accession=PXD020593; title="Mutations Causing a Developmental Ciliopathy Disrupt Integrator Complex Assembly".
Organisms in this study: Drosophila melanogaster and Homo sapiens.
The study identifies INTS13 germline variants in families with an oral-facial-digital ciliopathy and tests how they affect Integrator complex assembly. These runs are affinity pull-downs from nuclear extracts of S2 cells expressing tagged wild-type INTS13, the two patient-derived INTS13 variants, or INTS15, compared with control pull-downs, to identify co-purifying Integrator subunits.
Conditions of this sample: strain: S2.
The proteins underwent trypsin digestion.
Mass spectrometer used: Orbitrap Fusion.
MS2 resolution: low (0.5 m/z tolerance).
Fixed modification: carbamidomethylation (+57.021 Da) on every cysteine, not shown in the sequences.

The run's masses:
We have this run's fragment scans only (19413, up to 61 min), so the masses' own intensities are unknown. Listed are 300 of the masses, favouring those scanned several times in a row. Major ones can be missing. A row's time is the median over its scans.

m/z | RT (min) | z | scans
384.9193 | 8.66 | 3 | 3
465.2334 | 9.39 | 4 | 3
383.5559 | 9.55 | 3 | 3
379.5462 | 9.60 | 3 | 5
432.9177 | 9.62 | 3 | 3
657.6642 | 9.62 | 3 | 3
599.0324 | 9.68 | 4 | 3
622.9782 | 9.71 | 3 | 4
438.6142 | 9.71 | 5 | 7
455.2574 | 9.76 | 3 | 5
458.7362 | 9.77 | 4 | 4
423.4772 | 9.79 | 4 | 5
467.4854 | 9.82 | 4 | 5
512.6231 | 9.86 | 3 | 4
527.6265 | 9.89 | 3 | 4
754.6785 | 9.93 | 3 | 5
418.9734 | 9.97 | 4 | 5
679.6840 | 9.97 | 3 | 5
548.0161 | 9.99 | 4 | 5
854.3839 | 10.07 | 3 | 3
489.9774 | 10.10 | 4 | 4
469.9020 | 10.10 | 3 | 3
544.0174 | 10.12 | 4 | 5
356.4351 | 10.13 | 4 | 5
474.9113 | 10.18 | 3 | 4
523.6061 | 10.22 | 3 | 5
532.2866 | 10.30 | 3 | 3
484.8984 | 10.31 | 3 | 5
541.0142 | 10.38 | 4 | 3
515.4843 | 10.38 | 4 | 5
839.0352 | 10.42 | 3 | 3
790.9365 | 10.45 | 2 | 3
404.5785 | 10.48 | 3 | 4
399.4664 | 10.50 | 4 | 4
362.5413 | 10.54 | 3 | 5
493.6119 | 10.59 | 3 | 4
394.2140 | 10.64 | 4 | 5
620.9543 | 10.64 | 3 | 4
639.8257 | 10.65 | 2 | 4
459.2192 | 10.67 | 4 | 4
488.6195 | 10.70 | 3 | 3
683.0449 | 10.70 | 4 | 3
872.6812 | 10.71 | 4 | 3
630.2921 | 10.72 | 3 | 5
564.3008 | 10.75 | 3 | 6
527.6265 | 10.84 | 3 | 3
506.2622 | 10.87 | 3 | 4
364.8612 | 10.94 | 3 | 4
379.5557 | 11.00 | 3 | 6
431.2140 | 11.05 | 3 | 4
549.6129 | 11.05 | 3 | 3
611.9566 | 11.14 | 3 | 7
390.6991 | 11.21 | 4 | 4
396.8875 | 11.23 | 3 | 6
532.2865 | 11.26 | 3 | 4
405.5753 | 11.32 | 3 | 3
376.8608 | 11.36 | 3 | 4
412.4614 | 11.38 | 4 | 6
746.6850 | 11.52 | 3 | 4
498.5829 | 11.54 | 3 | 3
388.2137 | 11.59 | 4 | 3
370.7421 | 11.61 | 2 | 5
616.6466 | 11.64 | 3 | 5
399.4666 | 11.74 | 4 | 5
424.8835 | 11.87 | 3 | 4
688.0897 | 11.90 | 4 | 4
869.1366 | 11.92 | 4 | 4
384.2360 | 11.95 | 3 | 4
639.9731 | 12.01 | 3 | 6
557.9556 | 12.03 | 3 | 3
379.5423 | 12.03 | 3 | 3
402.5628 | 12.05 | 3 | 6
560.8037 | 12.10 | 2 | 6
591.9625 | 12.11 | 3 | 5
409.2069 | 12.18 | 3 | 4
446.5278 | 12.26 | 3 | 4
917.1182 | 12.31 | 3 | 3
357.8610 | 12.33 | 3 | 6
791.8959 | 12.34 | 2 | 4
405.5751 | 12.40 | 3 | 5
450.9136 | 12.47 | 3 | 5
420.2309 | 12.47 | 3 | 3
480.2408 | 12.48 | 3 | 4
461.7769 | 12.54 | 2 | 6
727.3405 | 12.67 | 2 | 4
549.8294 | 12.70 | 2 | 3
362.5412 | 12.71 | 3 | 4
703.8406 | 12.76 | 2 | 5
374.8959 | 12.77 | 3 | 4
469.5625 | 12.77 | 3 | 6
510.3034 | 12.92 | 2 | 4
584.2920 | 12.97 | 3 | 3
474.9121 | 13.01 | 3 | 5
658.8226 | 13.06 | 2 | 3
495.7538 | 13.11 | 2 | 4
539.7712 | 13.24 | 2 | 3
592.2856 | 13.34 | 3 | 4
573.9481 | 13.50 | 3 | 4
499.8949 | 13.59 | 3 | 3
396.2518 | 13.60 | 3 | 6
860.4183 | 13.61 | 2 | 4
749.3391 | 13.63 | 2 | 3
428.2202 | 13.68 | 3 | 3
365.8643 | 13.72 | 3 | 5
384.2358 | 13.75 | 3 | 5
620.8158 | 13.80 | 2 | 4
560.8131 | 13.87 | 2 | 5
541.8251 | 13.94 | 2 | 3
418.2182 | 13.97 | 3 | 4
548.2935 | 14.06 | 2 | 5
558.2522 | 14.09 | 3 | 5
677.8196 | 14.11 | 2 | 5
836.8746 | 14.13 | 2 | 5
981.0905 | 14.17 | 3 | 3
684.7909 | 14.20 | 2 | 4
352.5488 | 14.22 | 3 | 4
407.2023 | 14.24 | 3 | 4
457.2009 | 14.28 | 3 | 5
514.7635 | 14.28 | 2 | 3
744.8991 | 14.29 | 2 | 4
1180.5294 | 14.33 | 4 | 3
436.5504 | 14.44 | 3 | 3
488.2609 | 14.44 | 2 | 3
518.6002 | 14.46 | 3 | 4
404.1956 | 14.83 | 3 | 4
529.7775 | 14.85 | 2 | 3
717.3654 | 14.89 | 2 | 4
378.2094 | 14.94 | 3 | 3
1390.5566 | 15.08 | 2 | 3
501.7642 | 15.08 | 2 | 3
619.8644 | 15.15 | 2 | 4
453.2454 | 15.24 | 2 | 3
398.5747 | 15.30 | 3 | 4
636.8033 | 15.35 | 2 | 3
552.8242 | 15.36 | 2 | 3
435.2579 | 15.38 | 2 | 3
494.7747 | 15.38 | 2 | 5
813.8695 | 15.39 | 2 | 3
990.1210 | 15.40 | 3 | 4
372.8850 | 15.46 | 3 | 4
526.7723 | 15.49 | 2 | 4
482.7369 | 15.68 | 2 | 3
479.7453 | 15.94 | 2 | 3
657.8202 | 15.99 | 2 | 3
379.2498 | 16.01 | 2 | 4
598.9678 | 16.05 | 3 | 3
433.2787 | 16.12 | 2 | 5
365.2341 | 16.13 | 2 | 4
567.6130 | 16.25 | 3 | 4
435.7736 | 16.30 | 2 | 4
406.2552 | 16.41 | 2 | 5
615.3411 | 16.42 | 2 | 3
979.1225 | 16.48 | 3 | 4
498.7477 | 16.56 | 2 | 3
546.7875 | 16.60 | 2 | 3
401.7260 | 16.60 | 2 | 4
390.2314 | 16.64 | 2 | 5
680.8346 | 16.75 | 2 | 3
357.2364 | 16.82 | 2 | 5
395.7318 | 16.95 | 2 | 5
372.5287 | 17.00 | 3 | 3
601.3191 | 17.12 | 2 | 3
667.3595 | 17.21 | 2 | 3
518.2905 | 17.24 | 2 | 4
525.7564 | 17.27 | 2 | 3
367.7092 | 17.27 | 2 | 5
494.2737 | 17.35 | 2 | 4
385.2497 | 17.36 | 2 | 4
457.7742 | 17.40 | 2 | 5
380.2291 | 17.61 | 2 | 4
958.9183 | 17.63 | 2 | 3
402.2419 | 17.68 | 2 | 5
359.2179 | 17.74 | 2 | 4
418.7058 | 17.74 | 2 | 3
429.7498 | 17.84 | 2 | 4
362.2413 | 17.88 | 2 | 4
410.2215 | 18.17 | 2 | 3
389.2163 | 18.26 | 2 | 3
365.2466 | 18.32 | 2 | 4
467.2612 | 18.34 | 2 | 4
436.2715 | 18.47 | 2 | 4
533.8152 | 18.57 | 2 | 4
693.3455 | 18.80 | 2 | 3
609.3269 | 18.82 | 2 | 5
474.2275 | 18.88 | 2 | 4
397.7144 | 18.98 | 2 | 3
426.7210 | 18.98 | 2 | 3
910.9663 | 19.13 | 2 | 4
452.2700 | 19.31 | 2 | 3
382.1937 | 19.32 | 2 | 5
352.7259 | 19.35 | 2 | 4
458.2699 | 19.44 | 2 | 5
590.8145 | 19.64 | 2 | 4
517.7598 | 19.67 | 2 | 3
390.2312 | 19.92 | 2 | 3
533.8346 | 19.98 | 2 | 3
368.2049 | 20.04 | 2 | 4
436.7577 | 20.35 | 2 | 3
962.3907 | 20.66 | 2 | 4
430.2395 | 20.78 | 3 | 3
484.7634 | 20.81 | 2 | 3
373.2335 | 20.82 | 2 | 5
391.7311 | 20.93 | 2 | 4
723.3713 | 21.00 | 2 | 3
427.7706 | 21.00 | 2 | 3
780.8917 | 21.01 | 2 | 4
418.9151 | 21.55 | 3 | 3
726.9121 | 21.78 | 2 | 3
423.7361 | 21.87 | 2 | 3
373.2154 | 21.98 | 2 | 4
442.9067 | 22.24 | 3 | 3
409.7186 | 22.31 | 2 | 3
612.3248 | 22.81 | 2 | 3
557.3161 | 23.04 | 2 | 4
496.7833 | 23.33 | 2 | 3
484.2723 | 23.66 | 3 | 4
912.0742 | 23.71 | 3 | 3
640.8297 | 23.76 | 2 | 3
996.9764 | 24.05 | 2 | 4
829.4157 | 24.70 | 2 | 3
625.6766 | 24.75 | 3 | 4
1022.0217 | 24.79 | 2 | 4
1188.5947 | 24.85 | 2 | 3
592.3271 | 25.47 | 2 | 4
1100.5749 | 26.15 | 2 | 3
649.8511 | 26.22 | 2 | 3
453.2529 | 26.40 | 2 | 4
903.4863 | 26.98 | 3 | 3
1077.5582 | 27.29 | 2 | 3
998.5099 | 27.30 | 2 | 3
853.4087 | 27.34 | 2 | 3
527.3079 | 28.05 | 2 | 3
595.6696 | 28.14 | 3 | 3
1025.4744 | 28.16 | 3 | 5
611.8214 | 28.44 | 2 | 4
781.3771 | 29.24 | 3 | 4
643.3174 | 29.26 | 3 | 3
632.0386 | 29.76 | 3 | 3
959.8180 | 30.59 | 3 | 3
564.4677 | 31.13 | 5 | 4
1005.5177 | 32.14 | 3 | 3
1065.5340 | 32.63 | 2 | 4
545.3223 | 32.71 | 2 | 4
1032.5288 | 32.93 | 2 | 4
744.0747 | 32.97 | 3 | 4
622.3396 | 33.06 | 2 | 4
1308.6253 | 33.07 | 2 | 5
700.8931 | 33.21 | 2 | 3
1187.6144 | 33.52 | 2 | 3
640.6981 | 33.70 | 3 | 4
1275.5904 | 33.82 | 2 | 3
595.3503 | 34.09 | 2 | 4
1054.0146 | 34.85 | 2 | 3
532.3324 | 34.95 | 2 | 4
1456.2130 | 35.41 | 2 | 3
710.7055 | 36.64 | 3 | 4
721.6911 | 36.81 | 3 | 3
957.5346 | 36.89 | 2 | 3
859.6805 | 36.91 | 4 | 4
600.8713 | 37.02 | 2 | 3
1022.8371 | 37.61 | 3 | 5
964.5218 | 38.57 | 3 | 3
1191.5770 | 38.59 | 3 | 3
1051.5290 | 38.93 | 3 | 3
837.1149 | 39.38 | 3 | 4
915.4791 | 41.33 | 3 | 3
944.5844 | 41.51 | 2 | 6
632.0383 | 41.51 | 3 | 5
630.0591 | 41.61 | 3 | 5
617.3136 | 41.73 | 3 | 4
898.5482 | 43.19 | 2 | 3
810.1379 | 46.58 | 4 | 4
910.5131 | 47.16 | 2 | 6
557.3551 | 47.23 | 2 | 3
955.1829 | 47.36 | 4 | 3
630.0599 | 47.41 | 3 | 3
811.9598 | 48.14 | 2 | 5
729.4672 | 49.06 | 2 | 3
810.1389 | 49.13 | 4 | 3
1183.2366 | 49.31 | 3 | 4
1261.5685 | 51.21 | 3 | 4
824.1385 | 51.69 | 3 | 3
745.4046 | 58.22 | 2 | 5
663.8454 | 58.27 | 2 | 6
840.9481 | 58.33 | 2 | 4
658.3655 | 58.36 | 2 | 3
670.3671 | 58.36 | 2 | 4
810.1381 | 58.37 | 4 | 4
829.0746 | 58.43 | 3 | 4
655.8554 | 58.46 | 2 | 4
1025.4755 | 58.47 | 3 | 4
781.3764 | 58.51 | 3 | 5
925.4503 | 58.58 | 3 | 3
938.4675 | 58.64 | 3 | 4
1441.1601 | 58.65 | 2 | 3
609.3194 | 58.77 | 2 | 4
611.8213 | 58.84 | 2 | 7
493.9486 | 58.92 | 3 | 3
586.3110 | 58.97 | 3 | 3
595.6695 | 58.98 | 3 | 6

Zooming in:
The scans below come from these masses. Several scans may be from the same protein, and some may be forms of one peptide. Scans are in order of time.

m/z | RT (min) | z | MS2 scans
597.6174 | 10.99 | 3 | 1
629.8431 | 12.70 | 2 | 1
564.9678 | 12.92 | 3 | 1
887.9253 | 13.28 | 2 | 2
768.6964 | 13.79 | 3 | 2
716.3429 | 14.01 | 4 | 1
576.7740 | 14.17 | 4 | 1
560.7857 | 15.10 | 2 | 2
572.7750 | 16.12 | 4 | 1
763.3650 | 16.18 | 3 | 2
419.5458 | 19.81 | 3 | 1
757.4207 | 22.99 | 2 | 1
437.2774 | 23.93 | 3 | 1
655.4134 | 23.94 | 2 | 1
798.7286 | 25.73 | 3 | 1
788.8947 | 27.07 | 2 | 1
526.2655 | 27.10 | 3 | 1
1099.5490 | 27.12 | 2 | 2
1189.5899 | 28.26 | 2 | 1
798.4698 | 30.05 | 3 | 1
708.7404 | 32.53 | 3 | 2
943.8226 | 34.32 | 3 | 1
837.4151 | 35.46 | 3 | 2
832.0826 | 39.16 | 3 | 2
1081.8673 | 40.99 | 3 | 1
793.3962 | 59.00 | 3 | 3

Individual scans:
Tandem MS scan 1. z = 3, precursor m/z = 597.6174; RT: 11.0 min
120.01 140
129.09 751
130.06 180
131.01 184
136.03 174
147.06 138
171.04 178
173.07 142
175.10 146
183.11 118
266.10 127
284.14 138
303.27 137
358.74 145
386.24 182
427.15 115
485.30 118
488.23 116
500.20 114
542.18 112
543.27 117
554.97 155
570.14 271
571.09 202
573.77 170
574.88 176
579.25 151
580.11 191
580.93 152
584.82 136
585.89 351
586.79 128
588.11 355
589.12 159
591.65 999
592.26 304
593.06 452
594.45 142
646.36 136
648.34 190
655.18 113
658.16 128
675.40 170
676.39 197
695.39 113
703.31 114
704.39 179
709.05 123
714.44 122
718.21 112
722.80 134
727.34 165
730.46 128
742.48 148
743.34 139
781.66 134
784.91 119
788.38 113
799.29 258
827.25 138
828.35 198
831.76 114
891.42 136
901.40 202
ID: QSDFKPIM[+15.9949]TEQGEHK
Probability: 0.99
From: Integrator complex subunit 4 (IntS4, Q9W3E1)
Marked peaks: [(120.01, "imm. F"), (129.09, "y1-H2O"), (147.06, "y1"), (284.14, "y2"), (488.23, "y8++"), (591.65, "prec-H2O+++"), (593.06, "y10++"), (703.31, "b6"), (727.34, "y6"), (788.38, "y13++"), (828.35, "y7")]

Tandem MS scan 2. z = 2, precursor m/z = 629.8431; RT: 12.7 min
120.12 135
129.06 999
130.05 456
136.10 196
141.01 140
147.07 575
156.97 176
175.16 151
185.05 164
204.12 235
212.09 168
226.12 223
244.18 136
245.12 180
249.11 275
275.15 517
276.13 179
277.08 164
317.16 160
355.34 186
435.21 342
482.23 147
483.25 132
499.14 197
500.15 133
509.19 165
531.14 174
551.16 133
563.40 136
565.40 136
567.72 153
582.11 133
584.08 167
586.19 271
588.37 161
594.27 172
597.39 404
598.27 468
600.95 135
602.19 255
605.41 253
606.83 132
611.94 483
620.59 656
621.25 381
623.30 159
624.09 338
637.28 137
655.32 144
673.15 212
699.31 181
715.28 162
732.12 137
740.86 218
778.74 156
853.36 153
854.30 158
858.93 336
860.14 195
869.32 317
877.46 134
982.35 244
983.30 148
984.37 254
ID: EFLHQTLDKK
Probability: 0.99
From: Integrator complex subunit 4 (IntS4, Q9W3E1)
Marked peaks: [(120.12, "imm. F"), (129.06, "y1-H2O"), (147.07, "y1"), (249.11, "a2"), (275.15, "y2"), (435.21, "y7++ or b7++"), (499.14, "a4"), (509.19, "b4-H2O"), (565.40, "y9++"), (620.59, "prec-H2O++"), (637.28, "b5-H2O"), (655.32, "b5"), (715.28, "y6-NH3"), (732.12, "y6"), (869.32, "y7 or b7"), (982.35, "y8"), (983.30, "y8 isotope"), (984.37, "b8")]

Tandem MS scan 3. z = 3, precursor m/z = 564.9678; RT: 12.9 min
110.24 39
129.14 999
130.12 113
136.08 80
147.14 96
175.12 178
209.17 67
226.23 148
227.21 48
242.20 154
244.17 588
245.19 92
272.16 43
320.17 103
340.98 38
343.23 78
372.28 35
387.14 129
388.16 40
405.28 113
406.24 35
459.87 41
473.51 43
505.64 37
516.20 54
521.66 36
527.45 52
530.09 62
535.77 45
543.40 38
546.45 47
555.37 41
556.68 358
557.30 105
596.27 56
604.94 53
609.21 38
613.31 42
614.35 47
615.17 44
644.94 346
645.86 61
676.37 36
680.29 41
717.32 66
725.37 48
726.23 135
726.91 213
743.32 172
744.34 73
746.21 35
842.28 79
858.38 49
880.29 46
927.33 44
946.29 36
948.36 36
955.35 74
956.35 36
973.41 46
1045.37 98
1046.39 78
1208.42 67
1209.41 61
ID: IKYPDQHMHTVVPK
Probability: 0.99
From: Integrator complex subunit 4 (IntS4, Q9W3E1)
Marked peaks: [(110.24, "imm. H"), (129.14, "y1-H2O"), (136.08, "imm. Y"), (147.14, "y1"), (226.23, "y2-H2O"), (242.20, "b2"), (244.17, "y2"), (272.16, "y5++"), (343.23, "y3"), (405.28, "b3"), (543.40, "y5"), (596.27, "y10++"), (644.94, "y11++"), (725.37, "b12++"), (726.23, "y12++")]

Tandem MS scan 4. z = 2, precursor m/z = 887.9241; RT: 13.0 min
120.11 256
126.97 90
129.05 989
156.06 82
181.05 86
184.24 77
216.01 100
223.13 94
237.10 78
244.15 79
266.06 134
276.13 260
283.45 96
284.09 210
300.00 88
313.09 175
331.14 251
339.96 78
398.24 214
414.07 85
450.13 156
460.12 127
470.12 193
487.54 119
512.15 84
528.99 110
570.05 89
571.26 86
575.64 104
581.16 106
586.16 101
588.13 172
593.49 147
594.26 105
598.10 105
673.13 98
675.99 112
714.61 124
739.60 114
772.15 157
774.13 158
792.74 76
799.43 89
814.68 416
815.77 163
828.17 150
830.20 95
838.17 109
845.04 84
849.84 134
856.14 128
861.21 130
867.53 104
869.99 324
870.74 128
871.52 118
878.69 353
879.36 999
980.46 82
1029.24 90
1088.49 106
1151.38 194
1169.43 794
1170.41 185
ID: QSDFKPIMTEQGEHK
Probability: 0.99
From: Integrator complex subunit 4 (IntS4, Q9W3E1)
Marked peaks: [(120.11, "imm. F"), (129.05, "y1-H2O"), (216.01, "b2"), (266.06, "y2-H2O"), (284.09, "y2"), (313.09, "b3-H2O"), (331.14, "b3"), (450.13, "a4"), (460.12, "b4-H2O"), (470.12, "y4"), (581.16, "y5-NH3"), (588.13, "b5-H2O"), (598.10, "y5"), (828.17, "y7"), (878.69, "prec-H2O++"), (1169.43, "y10"), (1170.41, "y10 isotope")]

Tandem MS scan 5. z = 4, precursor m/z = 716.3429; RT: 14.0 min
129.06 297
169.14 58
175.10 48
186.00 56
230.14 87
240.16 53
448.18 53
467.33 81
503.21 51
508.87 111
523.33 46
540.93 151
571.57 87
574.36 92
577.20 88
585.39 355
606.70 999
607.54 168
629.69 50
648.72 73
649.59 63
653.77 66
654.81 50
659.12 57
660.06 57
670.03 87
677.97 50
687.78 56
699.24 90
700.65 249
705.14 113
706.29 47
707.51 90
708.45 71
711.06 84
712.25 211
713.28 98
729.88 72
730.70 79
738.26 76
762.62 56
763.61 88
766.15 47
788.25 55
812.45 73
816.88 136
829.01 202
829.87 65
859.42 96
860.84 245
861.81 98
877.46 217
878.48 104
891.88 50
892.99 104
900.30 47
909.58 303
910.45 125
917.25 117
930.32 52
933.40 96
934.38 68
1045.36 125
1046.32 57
ID: ANTKDEEEKPPVVETDM[+15.9949]PMKESVSR
Probability: 0.95
From: Integrator complex subunit 4 (IntS4, Q9W3E1)
Marked peaks: [(175.10, "y1"), (186.00, "b2"), (448.18, "y4"), (467.33, "y8++"), (508.87, "y13+++"), (523.33, "b9++"), (540.93, "y9++"), (571.57, "b10++"), (574.36, "y15+++"), (577.20, "y5"), (606.70, "y16+++"), (648.72, "y11++"), (659.12, "b6"), (670.03, "b12++"), (705.14, "y6"), (706.29, "y6 isotope"), (788.25, "b7"), (812.45, "y14++"), (816.88, "y21+++"), (859.42, "y22+++"), (860.84, "y15++"), (891.88, "b16++"), (909.58, "y16++"), (917.25, "b8"), (933.40, "y8"), (934.38, "y8 isotope"), (1045.36, "b9"), (1046.32, "b9 isotope")]

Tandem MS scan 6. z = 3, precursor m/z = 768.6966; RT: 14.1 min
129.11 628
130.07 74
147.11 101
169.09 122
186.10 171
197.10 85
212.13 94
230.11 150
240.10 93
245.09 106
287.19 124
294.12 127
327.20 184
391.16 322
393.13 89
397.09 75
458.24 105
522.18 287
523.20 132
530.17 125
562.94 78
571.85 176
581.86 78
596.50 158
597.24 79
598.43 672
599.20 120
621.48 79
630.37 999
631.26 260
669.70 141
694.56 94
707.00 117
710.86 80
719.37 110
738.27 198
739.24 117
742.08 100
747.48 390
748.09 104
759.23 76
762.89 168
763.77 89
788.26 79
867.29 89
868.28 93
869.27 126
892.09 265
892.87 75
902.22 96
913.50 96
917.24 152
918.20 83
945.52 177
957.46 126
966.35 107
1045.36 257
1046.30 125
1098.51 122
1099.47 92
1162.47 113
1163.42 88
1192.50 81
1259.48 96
Relative to scan 5, this peptide measures about 558.27 Da lighter. Recurring here: that scan's b2, b7, b8, b9, b10++, b12++ and b16++. Moved by the same mass, divided by the ion's charge: scan 5's y6 to 147.11 (y1 here), y15++ to 581.86 (y10++ here), y16++ to 630.37 (y11++ here).
ID: ANTKDEEEKPPVVETDMPM[+15.9949]K
Probability: 0.98
From: Integrator complex subunit 4 (IntS4, Q9W3E1)
Marked peaks: [(129.11, "y1-H2O"), (147.11, "y1"), (186.10, "b2"), (287.19, "b3"), (294.12, "y2"), (391.16, "y3"), (397.09, "b4-H2O"), (522.18, "y4"), (523.20, "y4 isotope"), (530.17, "b5"), (562.94, "b10-H2O++"), (571.85, "b10++"), (581.86, "y10++"), (621.48, "y11-H2O++"), (630.37, "y11++"), (669.70, "b12++"), (694.56, "y12++"), (707.00, "y18+++"), (719.37, "b13++"), (738.27, "y6"), (739.24, "y6 isotope"), (759.23, "y13++"), (762.89, "prec-H2O+++"), (788.26, "b7"), (867.29, "y7"), (892.09, "b16++"), (917.24, "b8"), (918.20, "b8 isotope"), (945.52, "y16++"), (957.46, "b17++"), (966.35, "y8"), (1045.36, "b9"), (1046.30, "b9 isotope"), (1162.47, "y10"), (1163.42, "y10 isotope"), (1259.48, "y11")]

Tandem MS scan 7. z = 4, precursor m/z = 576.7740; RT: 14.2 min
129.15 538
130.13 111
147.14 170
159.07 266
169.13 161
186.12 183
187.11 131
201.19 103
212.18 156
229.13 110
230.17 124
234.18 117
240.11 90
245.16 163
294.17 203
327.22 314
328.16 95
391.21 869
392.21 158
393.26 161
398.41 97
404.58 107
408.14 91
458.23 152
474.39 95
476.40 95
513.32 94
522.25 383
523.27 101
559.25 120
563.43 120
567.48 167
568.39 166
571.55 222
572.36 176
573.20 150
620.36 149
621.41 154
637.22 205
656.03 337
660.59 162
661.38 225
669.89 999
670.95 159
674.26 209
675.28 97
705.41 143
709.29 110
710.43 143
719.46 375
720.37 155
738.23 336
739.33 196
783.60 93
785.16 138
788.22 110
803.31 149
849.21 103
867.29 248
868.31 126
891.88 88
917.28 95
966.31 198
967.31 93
Same neutral mass as scan 6, in a different charge state and at about the same time. The peaks in common include that scan's b16++, y1, y2, y3, y4, y6, y7 and y8.
ID: ANTKDEEEKPPVVETDMPM[+15.9949]K
Probability: 0.98
From: Integrator complex subunit 4 (IntS4, Q9W3E1)
Marked peaks: [(129.15, "y1-H2O"), (147.14, "y1"), (186.12, "b2"), (294.17, "y2"), (391.21, "y3"), (392.21, "y3 isotope"), (522.25, "y4"), (523.27, "y4 isotope"), (620.36, "b11++"), (637.22, "y5"), (669.89, "b12++"), (719.46, "b13++"), (738.23, "y6"), (739.33, "y6 isotope"), (867.29, "y7"), (868.31, "y7 isotope"), (891.88, "b16++"), (966.31, "y8"), (967.31, "y8 isotope")]

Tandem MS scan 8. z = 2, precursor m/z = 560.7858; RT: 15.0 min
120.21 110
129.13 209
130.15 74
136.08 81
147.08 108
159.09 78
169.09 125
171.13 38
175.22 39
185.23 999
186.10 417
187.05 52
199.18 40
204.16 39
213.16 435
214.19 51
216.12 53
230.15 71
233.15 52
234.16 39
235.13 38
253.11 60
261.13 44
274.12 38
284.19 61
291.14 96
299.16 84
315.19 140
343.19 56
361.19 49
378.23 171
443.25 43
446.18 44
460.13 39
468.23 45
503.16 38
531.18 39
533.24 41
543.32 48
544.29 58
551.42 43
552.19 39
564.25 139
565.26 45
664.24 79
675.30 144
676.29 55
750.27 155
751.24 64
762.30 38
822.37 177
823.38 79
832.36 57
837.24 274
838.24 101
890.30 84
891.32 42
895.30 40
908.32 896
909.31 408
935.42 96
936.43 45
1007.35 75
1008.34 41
ID: LVASGEWSSGK
Probability: 0.99
From: Integrator complex subunit 4 (IntS4, Q9W3E1)
Marked peaks: [(129.13, "y1-H2O"), (147.08, "y1"), (159.09, "imm. W"), (185.23, "a2"), (204.16, "y2"), (213.16, "b2"), (284.19, "b3"), (291.14, "y3"), (343.19, "a4"), (361.19, "y4-NH3"), (378.23, "y4"), (564.25, "y5"), (565.26, "y5 isotope"), (675.30, "y6-H2O"), (750.27, "y7"), (751.24, "y7 isotope"), (837.24, "y8"), (838.24, "y8 isotope"), (890.30, "y9-H2O"), (908.32, "y9"), (909.31, "y9 isotope")]

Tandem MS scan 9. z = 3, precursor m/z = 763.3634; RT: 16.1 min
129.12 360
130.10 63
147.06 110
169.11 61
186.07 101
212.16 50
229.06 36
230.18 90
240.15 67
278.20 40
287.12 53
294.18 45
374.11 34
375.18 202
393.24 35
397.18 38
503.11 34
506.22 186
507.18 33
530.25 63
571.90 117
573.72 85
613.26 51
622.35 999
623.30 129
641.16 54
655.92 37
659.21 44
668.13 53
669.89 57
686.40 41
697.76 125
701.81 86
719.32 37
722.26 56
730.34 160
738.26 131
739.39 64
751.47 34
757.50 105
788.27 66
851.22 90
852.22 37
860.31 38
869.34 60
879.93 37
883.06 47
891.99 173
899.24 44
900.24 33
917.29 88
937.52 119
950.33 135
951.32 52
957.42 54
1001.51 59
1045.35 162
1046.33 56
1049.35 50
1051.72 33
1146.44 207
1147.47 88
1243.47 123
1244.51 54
Relative to scan 7, the neutral mass is about 16.00 Da lighter. The peaks in common include scan 7's b2, b12++, b13++, b16++ and y1. Moved by the same mass: scan 7's y2 to 278.20, y3 to 375.18, y4 to 506.22, y6 to 722.26, y7 to 851.22.
ID: ANTKDEEEKPPVVETDMPMK
Probability: 0.99
From: Integrator complex subunit 4 (IntS4, Q9W3E1)
Marked peaks: [(129.12, "y1-H2O"), (147.06, "y1"), (186.07, "b2"), (278.20, "y2"), (287.12, "b3"), (375.18, "y3"), (397.18, "b4-H2O"), (506.22, "y4"), (507.18, "y4 isotope"), (530.25, "b5"), (571.90, "b10++"), (573.72, "y10++"), (613.26, "y11-H2O++"), (622.35, "y11++"), (641.16, "b6-H2O"), (659.21, "b6"), (669.89, "b12++"), (686.40, "y12++"), (701.81, "y18+++"), (719.32, "b13++"), (722.26, "y6"), (757.50, "prec-H2O+++"), (788.27, "b7"), (851.22, "y7"), (852.22, "y7 isotope"), (879.93, "y15++"), (891.99, "b16++"), (899.24, "b8-H2O"), (917.29, "b8"), (937.52, "y16++"), (950.33, "y8"), (951.32, "y8 isotope"), (957.42, "b17++"), (1001.51, "y17++"), (1045.35, "b9"), (1046.33, "b9 isotope"), (1049.35, "y9"), (1146.44, "y10"), (1147.47, "y10 isotope"), (1243.47, "y11"), (1244.51, "y11 isotope")]

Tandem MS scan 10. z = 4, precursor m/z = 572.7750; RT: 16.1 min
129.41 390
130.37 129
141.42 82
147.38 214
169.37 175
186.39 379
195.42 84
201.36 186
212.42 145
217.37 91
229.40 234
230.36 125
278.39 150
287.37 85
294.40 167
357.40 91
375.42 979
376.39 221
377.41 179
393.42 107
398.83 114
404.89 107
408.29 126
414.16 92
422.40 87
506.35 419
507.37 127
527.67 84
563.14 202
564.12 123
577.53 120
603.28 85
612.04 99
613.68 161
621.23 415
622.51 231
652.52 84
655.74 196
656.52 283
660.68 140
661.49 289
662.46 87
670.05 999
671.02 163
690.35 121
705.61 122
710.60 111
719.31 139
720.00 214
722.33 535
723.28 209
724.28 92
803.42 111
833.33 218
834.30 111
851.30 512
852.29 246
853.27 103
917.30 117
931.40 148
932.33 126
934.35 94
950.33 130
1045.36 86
The same neutral mass as scan 9, at another charge and at about the same time. Shared peaks include that scan's y1, y2, y3, y4, y6, y7, y8 and y11++.
ID: ANTKDEEEKPPVVETDMPMK
Probability: 0.99
From: Integrator complex subunit 4 (IntS4, Q9W3E1)
Marked peaks: [(147.38, "y1"), (186.39, "b2"), (278.39, "y2"), (287.37, "b3"), (375.42, "y3"), (376.39, "y3 isotope"), (506.35, "y4"), (507.37, "y4 isotope"), (621.23, "y5"), (622.51, "y11++"), (670.05, "b12++"), (710.60, "b13-H2O++"), (719.31, "b13++"), (722.33, "y6"), (723.28, "y6 isotope"), (851.30, "y7"), (852.29, "y7 isotope"), (917.30, "b8"), (950.33, "y8")]

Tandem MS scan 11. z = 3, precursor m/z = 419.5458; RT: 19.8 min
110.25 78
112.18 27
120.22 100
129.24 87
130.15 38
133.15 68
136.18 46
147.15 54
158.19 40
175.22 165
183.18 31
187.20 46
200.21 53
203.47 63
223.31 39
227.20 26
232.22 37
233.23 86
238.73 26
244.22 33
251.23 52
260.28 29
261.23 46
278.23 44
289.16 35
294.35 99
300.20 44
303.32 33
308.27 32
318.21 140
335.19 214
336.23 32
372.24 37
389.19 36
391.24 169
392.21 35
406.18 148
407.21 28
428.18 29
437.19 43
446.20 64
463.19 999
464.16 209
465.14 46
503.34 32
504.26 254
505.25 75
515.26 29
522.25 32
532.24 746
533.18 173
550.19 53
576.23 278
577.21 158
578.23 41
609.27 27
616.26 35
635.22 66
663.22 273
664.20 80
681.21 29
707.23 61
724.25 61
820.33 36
ID: EGLHLMLGACR
Probability: 0.99
From: Integrator complex subunit 4 (IntS4, Q9W3E1)
Marked peaks: [(175.22, "y1"), (187.20, "b2"), (300.20, "b3"), (318.21, "y2-NH3"), (335.19, "y2"), (406.18, "y3"), (407.21, "y3 isotope"), (437.19, "b4"), (463.19, "y4"), (464.16, "y4 isotope"), (532.24, "b5-H2O"), (533.18, "b5-H2O isotope"), (550.19, "b5"), (576.23, "y5"), (663.22, "b6-H2O"), (664.20, "b6-H2O isotope"), (681.21, "b6"), (707.23, "y6"), (820.33, "y7")]

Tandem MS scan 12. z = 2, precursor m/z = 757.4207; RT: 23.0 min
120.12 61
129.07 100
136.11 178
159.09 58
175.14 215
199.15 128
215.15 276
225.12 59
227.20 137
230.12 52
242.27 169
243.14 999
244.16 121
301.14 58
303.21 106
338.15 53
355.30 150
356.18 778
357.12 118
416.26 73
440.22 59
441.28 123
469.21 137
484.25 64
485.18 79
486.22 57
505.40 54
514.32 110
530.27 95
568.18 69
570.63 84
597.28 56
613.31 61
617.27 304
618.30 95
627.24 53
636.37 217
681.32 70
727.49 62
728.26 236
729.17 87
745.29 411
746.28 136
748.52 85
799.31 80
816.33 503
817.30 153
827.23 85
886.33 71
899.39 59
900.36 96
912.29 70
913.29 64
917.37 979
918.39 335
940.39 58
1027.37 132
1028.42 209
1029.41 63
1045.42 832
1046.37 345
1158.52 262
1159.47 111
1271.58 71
ID: LELLQTAQSNLQR
Probability: 0.99
From: Integrator complex subunit 4 (IntS4, Q9W3E1)
Marked peaks: [(175.14, "y1"), (215.15, "a2"), (225.12, "b2-H2O"), (243.14, "b2"), (303.21, "y2"), (338.15, "b3-H2O"), (356.18, "b3"), (357.12, "b3 isotope"), (416.26, "y3"), (441.28, "a4"), (469.21, "b4"), (514.32, "y9-H2O++"), (530.27, "y4"), (597.28, "b5"), (617.27, "y5"), (618.30, "y5 isotope"), (627.24, "y11-H2O++"), (636.37, "y11++"), (681.32, "b6-NH3"), (728.26, "y6-NH3"), (729.17, "y6-NH3 isotope"), (745.29, "y6"), (746.28, "y6 isotope"), (748.52, "prec-H2O++"), (799.31, "y7-NH3"), (816.33, "y7"), (817.30, "y7 isotope"), (899.39, "y8-H2O"), (900.36, "y8-NH3"), (917.37, "y8"), (918.39, "y8 isotope"), (1027.37, "y9-H2O"), (1028.42, "y9-NH3"), (1029.41, "y9-NH3 isotope"), (1045.42, "y9"), (1046.37, "y9 isotope"), (1158.52, "y10"), (1159.47, "y10 isotope"), (1271.58, "y11")]

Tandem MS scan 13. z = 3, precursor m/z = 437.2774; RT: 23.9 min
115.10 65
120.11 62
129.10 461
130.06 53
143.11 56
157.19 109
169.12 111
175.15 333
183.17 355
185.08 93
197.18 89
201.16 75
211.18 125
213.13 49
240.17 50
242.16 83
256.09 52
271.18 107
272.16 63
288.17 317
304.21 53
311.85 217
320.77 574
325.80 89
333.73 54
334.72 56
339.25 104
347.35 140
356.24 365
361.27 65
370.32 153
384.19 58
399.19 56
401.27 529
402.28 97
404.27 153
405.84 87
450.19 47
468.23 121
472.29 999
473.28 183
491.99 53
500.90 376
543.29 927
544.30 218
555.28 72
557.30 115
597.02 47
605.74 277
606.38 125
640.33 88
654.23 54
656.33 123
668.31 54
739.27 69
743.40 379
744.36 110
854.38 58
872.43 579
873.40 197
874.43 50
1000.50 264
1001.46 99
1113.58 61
ID: VPLKESLAALIR
Probability: 0.99
From: Integrator complex subunit 4 (IntS4, Q9W3E1)
Marked peaks: [(169.12, "a2"), (175.15, "y1"), (197.18, "b2"), (201.16, "y3++"), (271.18, "y2-NH3"), (288.17, "y2"), (401.27, "y3"), (402.28, "y3 isotope"), (404.27, "y11+++"), (472.29, "y4"), (473.28, "y4 isotope"), (500.90, "y9++"), (543.29, "y5"), (544.30, "y5 isotope"), (557.30, "y10++"), (605.74, "y11++"), (654.23, "b6"), (656.33, "y6"), (743.40, "y7"), (744.36, "y7 isotope"), (872.43, "y8"), (873.40, "y8 isotope"), (1000.50, "y9"), (1001.46, "y9 isotope"), (1113.58, "y10")]

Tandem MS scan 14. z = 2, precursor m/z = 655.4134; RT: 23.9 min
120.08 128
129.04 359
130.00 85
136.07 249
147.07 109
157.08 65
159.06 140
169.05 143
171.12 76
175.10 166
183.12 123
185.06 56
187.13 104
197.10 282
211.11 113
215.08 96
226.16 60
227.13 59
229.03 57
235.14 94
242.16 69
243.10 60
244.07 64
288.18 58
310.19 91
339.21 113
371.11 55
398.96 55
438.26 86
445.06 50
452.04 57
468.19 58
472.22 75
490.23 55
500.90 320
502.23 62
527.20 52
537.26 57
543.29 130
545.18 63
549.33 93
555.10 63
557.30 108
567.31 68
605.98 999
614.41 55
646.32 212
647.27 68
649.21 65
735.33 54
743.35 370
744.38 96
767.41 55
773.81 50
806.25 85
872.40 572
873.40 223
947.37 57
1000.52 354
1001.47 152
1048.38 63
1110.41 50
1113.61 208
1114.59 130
The same neutral mass as scan 13, in a different charge state and at about the same time. Recurring here: scan 13's y5, y7, y8, y9, y9++, y10, y10++ and y11++.
ID: VPLKESLAALIR
Probability: 0.99
From: Integrator complex subunit 4 (IntS4, Q9W3E1)
Marked peaks: [(157.08, "y1-H2O"), (169.05, "a2"), (175.10, "y1"), (197.10, "b2"), (288.18, "y2"), (310.19, "b3"), (438.26, "b4"), (472.22, "y4"), (500.90, "y9++"), (543.29, "y5"), (549.33, "b5-H2O"), (557.30, "y10++"), (567.31, "b5"), (605.98, "y11++"), (646.32, "prec-H2O++"), (743.35, "y7"), (744.38, "y7 isotope"), (767.41, "b7"), (872.40, "y8"), (873.40, "y8 isotope"), (1000.52, "y9"), (1001.47, "y9 isotope"), (1113.61, "y10"), (1114.59, "y10 isotope")]

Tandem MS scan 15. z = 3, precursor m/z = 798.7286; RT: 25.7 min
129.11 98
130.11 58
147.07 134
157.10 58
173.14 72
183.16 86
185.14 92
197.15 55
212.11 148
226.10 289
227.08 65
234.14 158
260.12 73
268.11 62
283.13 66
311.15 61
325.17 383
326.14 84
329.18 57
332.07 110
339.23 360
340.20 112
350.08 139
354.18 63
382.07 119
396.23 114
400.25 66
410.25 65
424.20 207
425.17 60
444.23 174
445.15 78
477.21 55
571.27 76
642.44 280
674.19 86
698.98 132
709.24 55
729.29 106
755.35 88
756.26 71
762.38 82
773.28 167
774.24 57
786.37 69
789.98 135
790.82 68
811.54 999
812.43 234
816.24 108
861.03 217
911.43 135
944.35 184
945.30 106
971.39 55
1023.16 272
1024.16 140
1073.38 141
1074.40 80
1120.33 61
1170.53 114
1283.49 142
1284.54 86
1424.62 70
ID: DSM[+15.9949]PNLVPQLPIEGASSASATHR
Probability: 0.99
From: Integrator complex subunit 4 (IntS4, Q9W3E1)
Marked peaks: [(332.07, "b3-H2O"), (350.08, "b3"), (396.23, "y12+++ or y3-NH3"), (444.23, "y9++"), (571.27, "y5"), (642.44, "y13++ or y6"), (674.19, "b6"), (698.98, "y14++"), (729.29, "y7"), (755.35, "b7-H2O"), (773.28, "b7"), (774.24, "b7 isotope"), (789.98, "b15++"), (811.54, "y16++"), (816.24, "y8"), (861.03, "y17++"), (944.35, "y10"), (945.30, "y10 isotope"), (1023.16, "y20++"), (1073.38, "y11"), (1074.40, "y11 isotope"), (1283.49, "y13"), (1284.54, "y13 isotope")]

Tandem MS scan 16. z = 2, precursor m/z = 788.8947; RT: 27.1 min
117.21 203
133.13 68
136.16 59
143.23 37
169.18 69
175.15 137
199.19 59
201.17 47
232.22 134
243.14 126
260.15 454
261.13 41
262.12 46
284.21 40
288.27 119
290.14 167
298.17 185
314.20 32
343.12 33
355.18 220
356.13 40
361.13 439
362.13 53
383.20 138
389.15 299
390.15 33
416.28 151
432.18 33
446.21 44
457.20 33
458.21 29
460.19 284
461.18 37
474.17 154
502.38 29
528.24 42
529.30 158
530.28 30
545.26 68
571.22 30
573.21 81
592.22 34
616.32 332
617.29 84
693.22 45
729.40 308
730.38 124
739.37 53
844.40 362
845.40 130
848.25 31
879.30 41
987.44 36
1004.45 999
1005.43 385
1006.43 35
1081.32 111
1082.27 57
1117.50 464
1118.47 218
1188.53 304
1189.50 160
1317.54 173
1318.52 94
ID: VCEALCDLSLQIR
Probability: 0.99
From: Integrator complex subunit 4 (IntS4, Q9W3E1)
Marked peaks: [(175.15, "y1"), (232.22, "a2"), (260.15, "b2"), (288.27, "y2"), (361.13, "a3"), (389.15, "b3"), (390.15, "b3 isotope"), (416.28, "y3"), (432.18, "a4"), (460.19, "b4"), (461.18, "b4 isotope"), (529.30, "y4"), (530.28, "y4 isotope"), (545.26, "a5"), (573.21, "b5"), (616.32, "y5"), (617.29, "y5 isotope"), (729.40, "y6"), (730.38, "y6 isotope"), (739.37, "y12++"), (844.40, "y7"), (845.40, "y7 isotope"), (848.25, "b7"), (987.44, "y8-NH3"), (1004.45, "y8"), (1005.43, "y8 isotope"), (1117.50, "y9"), (1118.47, "y9 isotope"), (1188.53, "y10"), (1189.50, "y10 isotope"), (1317.54, "y11"), (1318.52, "y11 isotope")]

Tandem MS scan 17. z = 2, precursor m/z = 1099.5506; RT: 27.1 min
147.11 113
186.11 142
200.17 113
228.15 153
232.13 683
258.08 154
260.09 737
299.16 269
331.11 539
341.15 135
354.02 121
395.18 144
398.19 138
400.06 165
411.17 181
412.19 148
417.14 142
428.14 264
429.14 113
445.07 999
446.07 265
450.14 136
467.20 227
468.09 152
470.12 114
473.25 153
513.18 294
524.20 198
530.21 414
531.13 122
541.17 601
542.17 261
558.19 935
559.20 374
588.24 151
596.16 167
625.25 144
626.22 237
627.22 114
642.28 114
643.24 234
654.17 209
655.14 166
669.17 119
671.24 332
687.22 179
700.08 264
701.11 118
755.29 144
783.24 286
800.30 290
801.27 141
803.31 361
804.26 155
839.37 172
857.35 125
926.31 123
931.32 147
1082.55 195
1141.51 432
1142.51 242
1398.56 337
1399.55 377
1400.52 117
ID: CVANILEPCPLQSQDNVIK
Probability: 0.99
From: Integrator complex subunit 4 (IntS4, Q9W3E1)
Marked peaks: [(147.11, "y1"), (232.13, "a2"), (260.09, "y2"), (331.11, "b3"), (341.15, "y3-H2O"), (417.14, "a4"), (428.14, "b4-NH3"), (445.07, "b4"), (446.07, "b4 isotope"), (473.25, "y4"), (530.21, "a5"), (541.17, "b5-NH3"), (542.17, "b5-NH3 isotope"), (558.19, "b5"), (559.20, "b5 isotope"), (588.24, "y5"), (643.24, "a6"), (654.17, "b6-NH3"), (671.24, "b6"), (783.24, "b7-NH3"), (800.30, "b7"), (801.27, "b7 isotope"), (803.31, "y7"), (804.26, "y7 isotope"), (931.32, "y8"), (1141.51, "y10"), (1142.51, "y10 isotope"), (1398.56, "y12")]

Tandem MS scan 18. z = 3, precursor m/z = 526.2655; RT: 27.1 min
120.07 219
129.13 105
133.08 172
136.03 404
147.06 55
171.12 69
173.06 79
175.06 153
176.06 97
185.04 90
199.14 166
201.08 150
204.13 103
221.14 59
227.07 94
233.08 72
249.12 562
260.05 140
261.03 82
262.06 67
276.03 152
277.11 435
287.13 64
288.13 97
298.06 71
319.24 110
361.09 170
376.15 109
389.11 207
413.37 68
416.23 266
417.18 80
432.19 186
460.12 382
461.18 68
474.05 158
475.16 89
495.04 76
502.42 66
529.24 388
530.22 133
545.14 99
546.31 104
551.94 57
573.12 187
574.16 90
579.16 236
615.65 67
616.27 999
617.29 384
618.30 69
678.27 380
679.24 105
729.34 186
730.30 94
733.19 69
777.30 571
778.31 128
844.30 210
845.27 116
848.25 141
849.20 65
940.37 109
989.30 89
The same neutral mass as scan 16, at another charge and at about the same time. Shared peaks include scan 16's b7, y1, y2, y3, y4, y5, y6 and y7.
ID: VCEALCDLSLQIR
Probability: 0.99
From: Integrator complex subunit 4 (IntS4, Q9W3E1)
Marked peaks: [(175.06, "y1"), (260.05, "b2"), (287.13, "b5++"), (288.13, "y2"), (361.09, "a3"), (389.11, "b3"), (416.23, "y3"), (417.18, "y3 isotope"), (460.12, "b4"), (461.18, "b4 isotope"), (529.24, "y4"), (530.22, "y4 isotope"), (573.12, "b5"), (574.16, "b5 isotope"), (616.27, "y5"), (617.29, "y5 isotope"), (729.34, "y6"), (730.30, "y6 isotope"), (733.19, "b6"), (844.30, "y7"), (845.27, "y7 isotope"), (848.25, "b7"), (849.20, "b7 isotope")]

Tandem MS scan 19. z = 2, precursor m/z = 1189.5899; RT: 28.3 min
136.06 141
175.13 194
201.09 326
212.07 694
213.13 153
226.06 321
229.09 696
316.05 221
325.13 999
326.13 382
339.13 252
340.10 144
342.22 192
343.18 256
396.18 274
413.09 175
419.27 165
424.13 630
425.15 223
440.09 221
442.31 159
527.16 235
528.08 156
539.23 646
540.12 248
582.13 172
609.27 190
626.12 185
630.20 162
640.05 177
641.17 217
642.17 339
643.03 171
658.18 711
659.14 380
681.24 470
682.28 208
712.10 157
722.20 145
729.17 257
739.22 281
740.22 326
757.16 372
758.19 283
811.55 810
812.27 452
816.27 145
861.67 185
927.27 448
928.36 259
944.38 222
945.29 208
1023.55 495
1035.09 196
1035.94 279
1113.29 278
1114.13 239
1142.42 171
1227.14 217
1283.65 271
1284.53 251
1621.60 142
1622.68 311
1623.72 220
Against scan 15, this peptide measures about 16.00 Da lighter. The peaks in common include scan 15's y7, y8, y10, y13 and y16++. Moved by the same mass: that scan's b6 to 658.18, b7 to 757.16.
ID: DSMPNLVPQLPIEGASSASATHR
Probability: 0.90
From: Integrator complex subunit 4 (IntS4, Q9W3E1)
Marked peaks: [(175.13, "y1"), (316.05, "b3-H2O"), (396.18, "y3-NH3"), (413.09, "y3 or b4-H2O"), (527.16, "b5-H2O"), (630.20, "a6"), (640.05, "b6-H2O"), (641.17, "b6-NH3"), (642.17, "y6"), (643.03, "y6 isotope"), (658.18, "b6"), (659.14, "b6 isotope"), (729.17, "y7"), (739.22, "b7-H2O"), (740.22, "b7-NH3"), (757.16, "b7"), (811.55, "y16++"), (816.27, "y8"), (944.38, "y10"), (1283.65, "y13"), (1284.53, "y13 isotope"), (1621.60, "y16")]

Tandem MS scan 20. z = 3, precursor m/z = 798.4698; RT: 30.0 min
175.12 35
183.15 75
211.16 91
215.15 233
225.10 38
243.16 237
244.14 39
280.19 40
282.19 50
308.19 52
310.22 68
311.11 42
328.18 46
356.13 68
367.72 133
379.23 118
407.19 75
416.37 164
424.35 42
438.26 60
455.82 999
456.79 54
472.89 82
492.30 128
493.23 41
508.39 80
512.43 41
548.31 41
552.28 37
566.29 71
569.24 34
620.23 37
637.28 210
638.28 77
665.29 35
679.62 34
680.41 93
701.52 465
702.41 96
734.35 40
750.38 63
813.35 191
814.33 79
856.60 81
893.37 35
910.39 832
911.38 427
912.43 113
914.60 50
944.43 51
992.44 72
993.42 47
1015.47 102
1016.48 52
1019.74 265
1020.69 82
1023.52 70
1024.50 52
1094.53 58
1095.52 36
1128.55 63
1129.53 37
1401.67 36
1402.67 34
ID: EILPLVQQAPPLALPPANDKIR
Probability: 0.99
From: Integrator complex subunit 4 (IntS4, Q9W3E1)
Marked peaks: [(175.12, "y1"), (215.15, "a2"), (225.10, "b2-H2O"), (243.16, "b2"), (328.18, "a3"), (356.13, "b3"), (407.19, "y7++"), (416.37, "y3"), (455.82, "y8++"), (512.43, "y9++"), (566.29, "b5"), (637.28, "a6"), (665.29, "b6"), (680.41, "y19+++"), (701.52, "y13++"), (813.35, "y7"), (814.33, "y7 isotope"), (910.39, "y8"), (911.38, "y8 isotope"), (914.60, "y17++"), (992.44, "b9"), (993.42, "b9 isotope"), (1019.74, "y19++"), (1023.52, "y9"), (1024.50, "y9 isotope"), (1094.53, "y10"), (1095.52, "y10 isotope"), (1401.67, "y13"), (1402.67, "y13 isotope")]

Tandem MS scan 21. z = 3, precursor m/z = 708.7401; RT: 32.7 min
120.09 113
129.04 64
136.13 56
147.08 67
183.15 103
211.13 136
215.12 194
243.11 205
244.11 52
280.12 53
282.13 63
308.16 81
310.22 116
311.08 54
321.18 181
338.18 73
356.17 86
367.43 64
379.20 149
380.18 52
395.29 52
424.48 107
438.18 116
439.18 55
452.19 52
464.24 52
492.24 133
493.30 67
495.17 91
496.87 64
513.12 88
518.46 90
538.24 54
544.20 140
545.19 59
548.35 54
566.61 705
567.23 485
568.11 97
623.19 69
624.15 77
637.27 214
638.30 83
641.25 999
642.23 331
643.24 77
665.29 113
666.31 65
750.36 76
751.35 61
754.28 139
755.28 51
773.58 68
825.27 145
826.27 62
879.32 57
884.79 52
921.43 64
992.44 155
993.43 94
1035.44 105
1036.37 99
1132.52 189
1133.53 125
Compared with scan 20, the neutral mass is about 269.19 Da lighter. The peaks in common include that scan's b2, b3, b6 and b9. Moved by the same mass, divided by the ion's charge: scan 20's y3 to 147.08 (y1 here), y7 to 544.20 (y5 here), y8 to 641.25 (y6 here), y8++ to 321.18 (y6++ here), y9 to 754.28 (y7 here).
ID: EILPLVQQAPPLALPPANDK
Probability: 0.99
From: Integrator complex subunit 4 (IntS4, Q9W3E1)
Marked peaks: [(129.04, "y1-H2O"), (147.08, "y1"), (243.11, "b2"), (321.18, "y6++"), (338.18, "b3-H2O"), (356.17, "b3"), (518.46, "y10++"), (538.24, "a5"), (544.20, "y5"), (566.61, "y11++"), (623.19, "y6-H2O"), (624.15, "y6-NH3"), (637.27, "a6"), (641.25, "y6"), (642.23, "y6 isotope"), (665.29, "b6"), (754.28, "y7"), (755.28, "y7 isotope"), (825.27, "y8"), (826.27, "y8 isotope"), (992.44, "b9"), (993.43, "b9 isotope"), (1035.44, "y10"), (1132.52, "y11"), (1133.53, "y11 isotope")]

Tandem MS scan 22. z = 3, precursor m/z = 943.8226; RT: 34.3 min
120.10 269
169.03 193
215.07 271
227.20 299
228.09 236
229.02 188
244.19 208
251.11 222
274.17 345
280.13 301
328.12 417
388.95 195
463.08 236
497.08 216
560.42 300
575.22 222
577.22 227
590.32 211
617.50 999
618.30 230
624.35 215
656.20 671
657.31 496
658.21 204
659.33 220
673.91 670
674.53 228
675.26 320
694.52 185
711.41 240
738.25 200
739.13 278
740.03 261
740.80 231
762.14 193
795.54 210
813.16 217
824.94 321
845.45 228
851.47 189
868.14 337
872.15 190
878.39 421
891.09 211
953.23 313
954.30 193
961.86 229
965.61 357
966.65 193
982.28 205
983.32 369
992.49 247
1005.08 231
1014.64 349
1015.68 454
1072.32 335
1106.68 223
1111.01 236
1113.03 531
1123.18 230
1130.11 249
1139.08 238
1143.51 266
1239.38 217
ID: HIVLREDQLEIMLGSLEDYSVDVR
Probability: 0.99
From: Integrator complex subunit 4 (IntS4, Q9W3E1)
Marked peaks: [(251.11, "b2"), (274.17, "y2"), (575.22, "y5"), (617.50, "b10++"), (673.91, "b11++"), (738.25, "y6"), (824.94, "b14++"), (845.45, "b7-H2O"), (868.14, "b15++"), (982.28, "y8"), (1239.38, "y11")]

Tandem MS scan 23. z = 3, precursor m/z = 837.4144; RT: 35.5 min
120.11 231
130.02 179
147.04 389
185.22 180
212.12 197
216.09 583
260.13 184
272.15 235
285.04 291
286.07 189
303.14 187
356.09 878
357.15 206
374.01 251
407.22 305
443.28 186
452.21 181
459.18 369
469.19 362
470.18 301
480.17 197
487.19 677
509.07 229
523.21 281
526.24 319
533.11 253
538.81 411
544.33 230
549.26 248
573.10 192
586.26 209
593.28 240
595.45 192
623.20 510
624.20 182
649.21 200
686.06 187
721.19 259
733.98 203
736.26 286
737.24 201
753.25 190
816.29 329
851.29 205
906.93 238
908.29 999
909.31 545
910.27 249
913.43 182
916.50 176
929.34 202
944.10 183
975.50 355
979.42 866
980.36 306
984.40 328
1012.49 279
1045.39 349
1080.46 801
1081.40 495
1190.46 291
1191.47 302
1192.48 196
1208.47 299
ID: SQSALGPCQM[+15.9949]LLQTAGDISEFIK
Probability: 0.99
From: Integrator complex subunit 4 (IntS4, Q9W3E1)
Marked peaks: [(120.11, "imm. F"), (130.02, "y1-NH3"), (147.04, "y1"), (216.09, "b2"), (260.13, "y2"), (285.04, "b3-H2O"), (303.14, "b3"), (356.09, "b4-H2O"), (357.15, "b4-H2O isotope"), (374.01, "b4"), (407.22, "y3"), (469.19, "b5-H2O"), (487.19, "b5"), (544.33, "b6"), (586.26, "b11-H2O++"), (595.45, "b11++"), (623.20, "y5"), (736.26, "y6"), (851.29, "y7"), (908.29, "y8"), (909.31, "y8 isotope"), (929.34, "b9"), (979.42, "y9"), (980.36, "y9 isotope"), (984.40, "y17++"), (1012.49, "y18++"), (1080.46, "y10"), (1081.40, "y10 isotope"), (1208.47, "y11")]

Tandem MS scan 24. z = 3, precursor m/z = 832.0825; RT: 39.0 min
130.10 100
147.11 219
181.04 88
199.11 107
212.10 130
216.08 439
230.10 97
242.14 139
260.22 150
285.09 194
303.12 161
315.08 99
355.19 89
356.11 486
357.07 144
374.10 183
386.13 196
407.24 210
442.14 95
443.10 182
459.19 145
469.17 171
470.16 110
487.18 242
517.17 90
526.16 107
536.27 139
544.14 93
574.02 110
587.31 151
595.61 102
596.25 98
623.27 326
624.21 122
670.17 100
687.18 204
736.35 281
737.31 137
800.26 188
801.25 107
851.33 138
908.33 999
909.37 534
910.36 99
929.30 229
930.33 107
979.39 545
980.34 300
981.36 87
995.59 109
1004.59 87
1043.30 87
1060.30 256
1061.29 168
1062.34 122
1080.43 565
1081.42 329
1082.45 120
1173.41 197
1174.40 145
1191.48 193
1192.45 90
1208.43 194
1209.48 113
Against scan 23, the neutral mass is about 16.00 Da lighter. Recurring here: that scan's y3, y5, y6, y7, y8, y9, y10 and y11. Moved by the same mass, divided by the ion's charge: that scan's b11++ to 587.31, y18++ to 1004.59.
ID: SQSALGPCQMLLQTAGDISEFIK
Probability: 0.99
From: Integrator complex subunit 4 (IntS4, Q9W3E1)
Marked peaks: [(147.11, "y1"), (216.08, "b2"), (242.14, "y2-H2O"), (260.22, "y2"), (303.12, "b3"), (356.11, "b4-H2O"), (374.10, "b4"), (407.24, "y3"), (459.19, "a5"), (469.17, "b5-H2O"), (487.18, "b5"), (526.16, "b6-H2O"), (536.27, "y4"), (544.14, "b6"), (587.31, "b11++"), (623.27, "y5"), (736.35, "y6"), (737.31, "y6 isotope"), (851.33, "y7"), (908.33, "y8"), (909.37, "y8 isotope"), (929.30, "b9"), (930.33, "b9 isotope"), (979.39, "y9"), (980.34, "y9 isotope"), (995.59, "y18-H2O++"), (1004.59, "y18++"), (1043.30, "b10-NH3"), (1060.30, "b10"), (1061.29, "b10 isotope"), (1080.43, "y10"), (1081.42, "y10 isotope"), (1173.41, "b11"), (1174.40, "b11 isotope"), (1191.48, "y11-NH3"), (1192.45, "y11-NH3 isotope"), (1208.43, "y11"), (1209.48, "y11 isotope")]

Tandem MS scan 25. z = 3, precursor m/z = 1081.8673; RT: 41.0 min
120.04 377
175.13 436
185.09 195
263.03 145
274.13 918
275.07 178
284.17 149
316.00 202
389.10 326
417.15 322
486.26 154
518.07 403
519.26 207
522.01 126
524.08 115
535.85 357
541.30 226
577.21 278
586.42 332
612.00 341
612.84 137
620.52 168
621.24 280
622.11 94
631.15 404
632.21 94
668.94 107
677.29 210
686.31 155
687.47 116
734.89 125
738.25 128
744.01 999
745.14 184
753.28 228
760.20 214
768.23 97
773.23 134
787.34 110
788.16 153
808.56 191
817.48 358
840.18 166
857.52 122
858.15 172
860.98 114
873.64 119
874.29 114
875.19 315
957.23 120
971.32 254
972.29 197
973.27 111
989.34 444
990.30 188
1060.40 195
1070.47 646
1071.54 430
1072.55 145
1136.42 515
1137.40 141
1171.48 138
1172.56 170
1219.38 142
ID: LALSRPDFAVTSLDFLVDM[+15.9949]FNDEIEDVR
Probability: 0.99
From: Integrator complex subunit 4 (IntS4, Q9W3E1)
Marked peaks: [(120.04, "imm. F"), (175.13, "y1"), (185.09, "b2"), (274.13, "y2"), (389.10, "y3"), (486.26, "b9++"), (518.07, "y4"), (535.85, "b10++"), (541.30, "b5"), (586.42, "b11++"), (621.24, "b6-NH3"), (622.11, "b6-NH3 isotope"), (631.15, "y5"), (632.21, "y5 isotope"), (686.31, "b13++"), (734.89, "b14-H2O++"), (744.01, "b14++"), (753.28, "b7"), (760.20, "y6"), (808.56, "b15-H2O++"), (817.48, "b15++"), (874.29, "b16++"), (875.19, "y7"), (971.32, "b9 or y8-H2O"), (989.34, "y8"), (990.30, "y8 isotope"), (1070.47, "b10"), (1071.54, "b10 isotope"), (1136.42, "y9"), (1137.40, "y9 isotope"), (1171.48, "b11"), (1172.56, "y20++")]

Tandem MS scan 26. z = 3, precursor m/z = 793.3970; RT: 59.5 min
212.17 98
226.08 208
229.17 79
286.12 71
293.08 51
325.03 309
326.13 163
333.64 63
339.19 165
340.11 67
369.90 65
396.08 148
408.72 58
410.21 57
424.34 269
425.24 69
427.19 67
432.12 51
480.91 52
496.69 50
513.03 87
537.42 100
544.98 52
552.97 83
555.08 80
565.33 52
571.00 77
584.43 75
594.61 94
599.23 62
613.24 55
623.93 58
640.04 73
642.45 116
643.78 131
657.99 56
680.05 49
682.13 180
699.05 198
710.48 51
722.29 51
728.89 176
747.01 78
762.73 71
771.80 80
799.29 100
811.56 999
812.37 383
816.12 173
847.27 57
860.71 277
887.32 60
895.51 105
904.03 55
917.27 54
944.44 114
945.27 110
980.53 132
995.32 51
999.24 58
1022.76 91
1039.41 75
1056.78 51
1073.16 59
Same neutral mass as scan 19, at another charge, but 31 min later. Shared peaks include scan 19's y8, y10 and y16++.
ID: DSMPNLVPQLPIEGASSASATHR
Probability: 0.99
From: Integrator complex subunit 4 (IntS4, Q9W3E1)
Marked peaks: [(286.12, "y5++"), (396.08, "y3-NH3 or y12+++"), (408.72, "y8++"), (537.42, "y11++"), (544.98, "b5"), (642.45, "y13++ or y6"), (699.05, "y14++"), (762.73, "y15++"), (799.29, "y8-NH3"), (811.56, "y16++"), (816.12, "y8"), (860.71, "y17++"), (887.32, "y9"), (895.51, "b18-H2O++"), (944.44, "y10"), (1022.76, "y20++")]

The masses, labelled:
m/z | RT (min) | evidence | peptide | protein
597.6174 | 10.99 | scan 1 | QSDFKPIM[+15.9949]TEQGEHK | IntS4
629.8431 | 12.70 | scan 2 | EFLHQTLDKK | IntS4
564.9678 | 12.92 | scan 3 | IKYPDQHMHTVVPK | IntS4
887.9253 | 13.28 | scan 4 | QSDFKPIMTEQGEHK | IntS4
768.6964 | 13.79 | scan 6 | ANTKDEEEKPPVVETDMPM[+15.9949]K | IntS4
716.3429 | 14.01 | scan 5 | ANTKDEEEKPPVVETDM[+15.9949]PMKESVSR | IntS4
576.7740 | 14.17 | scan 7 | ANTKDEEEKPPVVETDMPM[+15.9949]K | IntS4
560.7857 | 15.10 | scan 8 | LVASGEWSSGK | IntS4
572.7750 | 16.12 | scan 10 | ANTKDEEEKPPVVETDMPMK | IntS4
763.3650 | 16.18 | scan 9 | ANTKDEEEKPPVVETDMPMK | IntS4
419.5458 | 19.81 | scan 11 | EGLHLMLGACR | IntS4
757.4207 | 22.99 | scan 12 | LELLQTAQSNLQR | IntS4
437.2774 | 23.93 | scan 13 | VPLKESLAALIR | IntS4
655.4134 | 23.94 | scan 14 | VPLKESLAALIR | IntS4
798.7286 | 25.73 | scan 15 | DSM[+15.9949]PNLVPQLPIEGASSASATHR | IntS4
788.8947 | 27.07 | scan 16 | VCEALCDLSLQIR | IntS4
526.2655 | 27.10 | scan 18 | VCEALCDLSLQIR | IntS4
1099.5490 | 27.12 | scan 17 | CVANILEPCPLQSQDNVIK | IntS4
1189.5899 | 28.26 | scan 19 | DSMPNLVPQLPIEGASSASATHR | IntS4
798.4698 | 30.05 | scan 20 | EILPLVQQAPPLALPPANDKIR | IntS4
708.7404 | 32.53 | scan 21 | EILPLVQQAPPLALPPANDK | IntS4
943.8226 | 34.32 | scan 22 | HIVLREDQLEIMLGSLEDYSVDVR | IntS4
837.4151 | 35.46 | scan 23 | SQSALGPCQM[+15.9949]LLQTAGDISEFIK | IntS4
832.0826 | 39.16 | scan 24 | SQSALGPCQMLLQTAGDISEFIK | IntS4
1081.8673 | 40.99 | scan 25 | LALSRPDFAVTSLDFLVDM[+15.9949]FNDEIEDVR | IntS4
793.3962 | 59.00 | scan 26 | DSMPNLVPQLPIEGASSASATHR | IntS4

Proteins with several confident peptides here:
- Scans 1, 2, 3, 4, 5, 6, 7, 8, 9, 10, 11, 12, 13, 14, 15, 16, 17, 18, 19, 20, 21, 22, 23, 24, 25 and 26: 17 peptides of Integrator complex subunit 4 (IntS4, Q9W3E1). These scans cover residues 344-356, 372-381, 399-409, 458-485, 498-532, 635-657, 690-702, 741-752, 792-839, 868-889, 891-909 and 939-967 of its 1022 residues.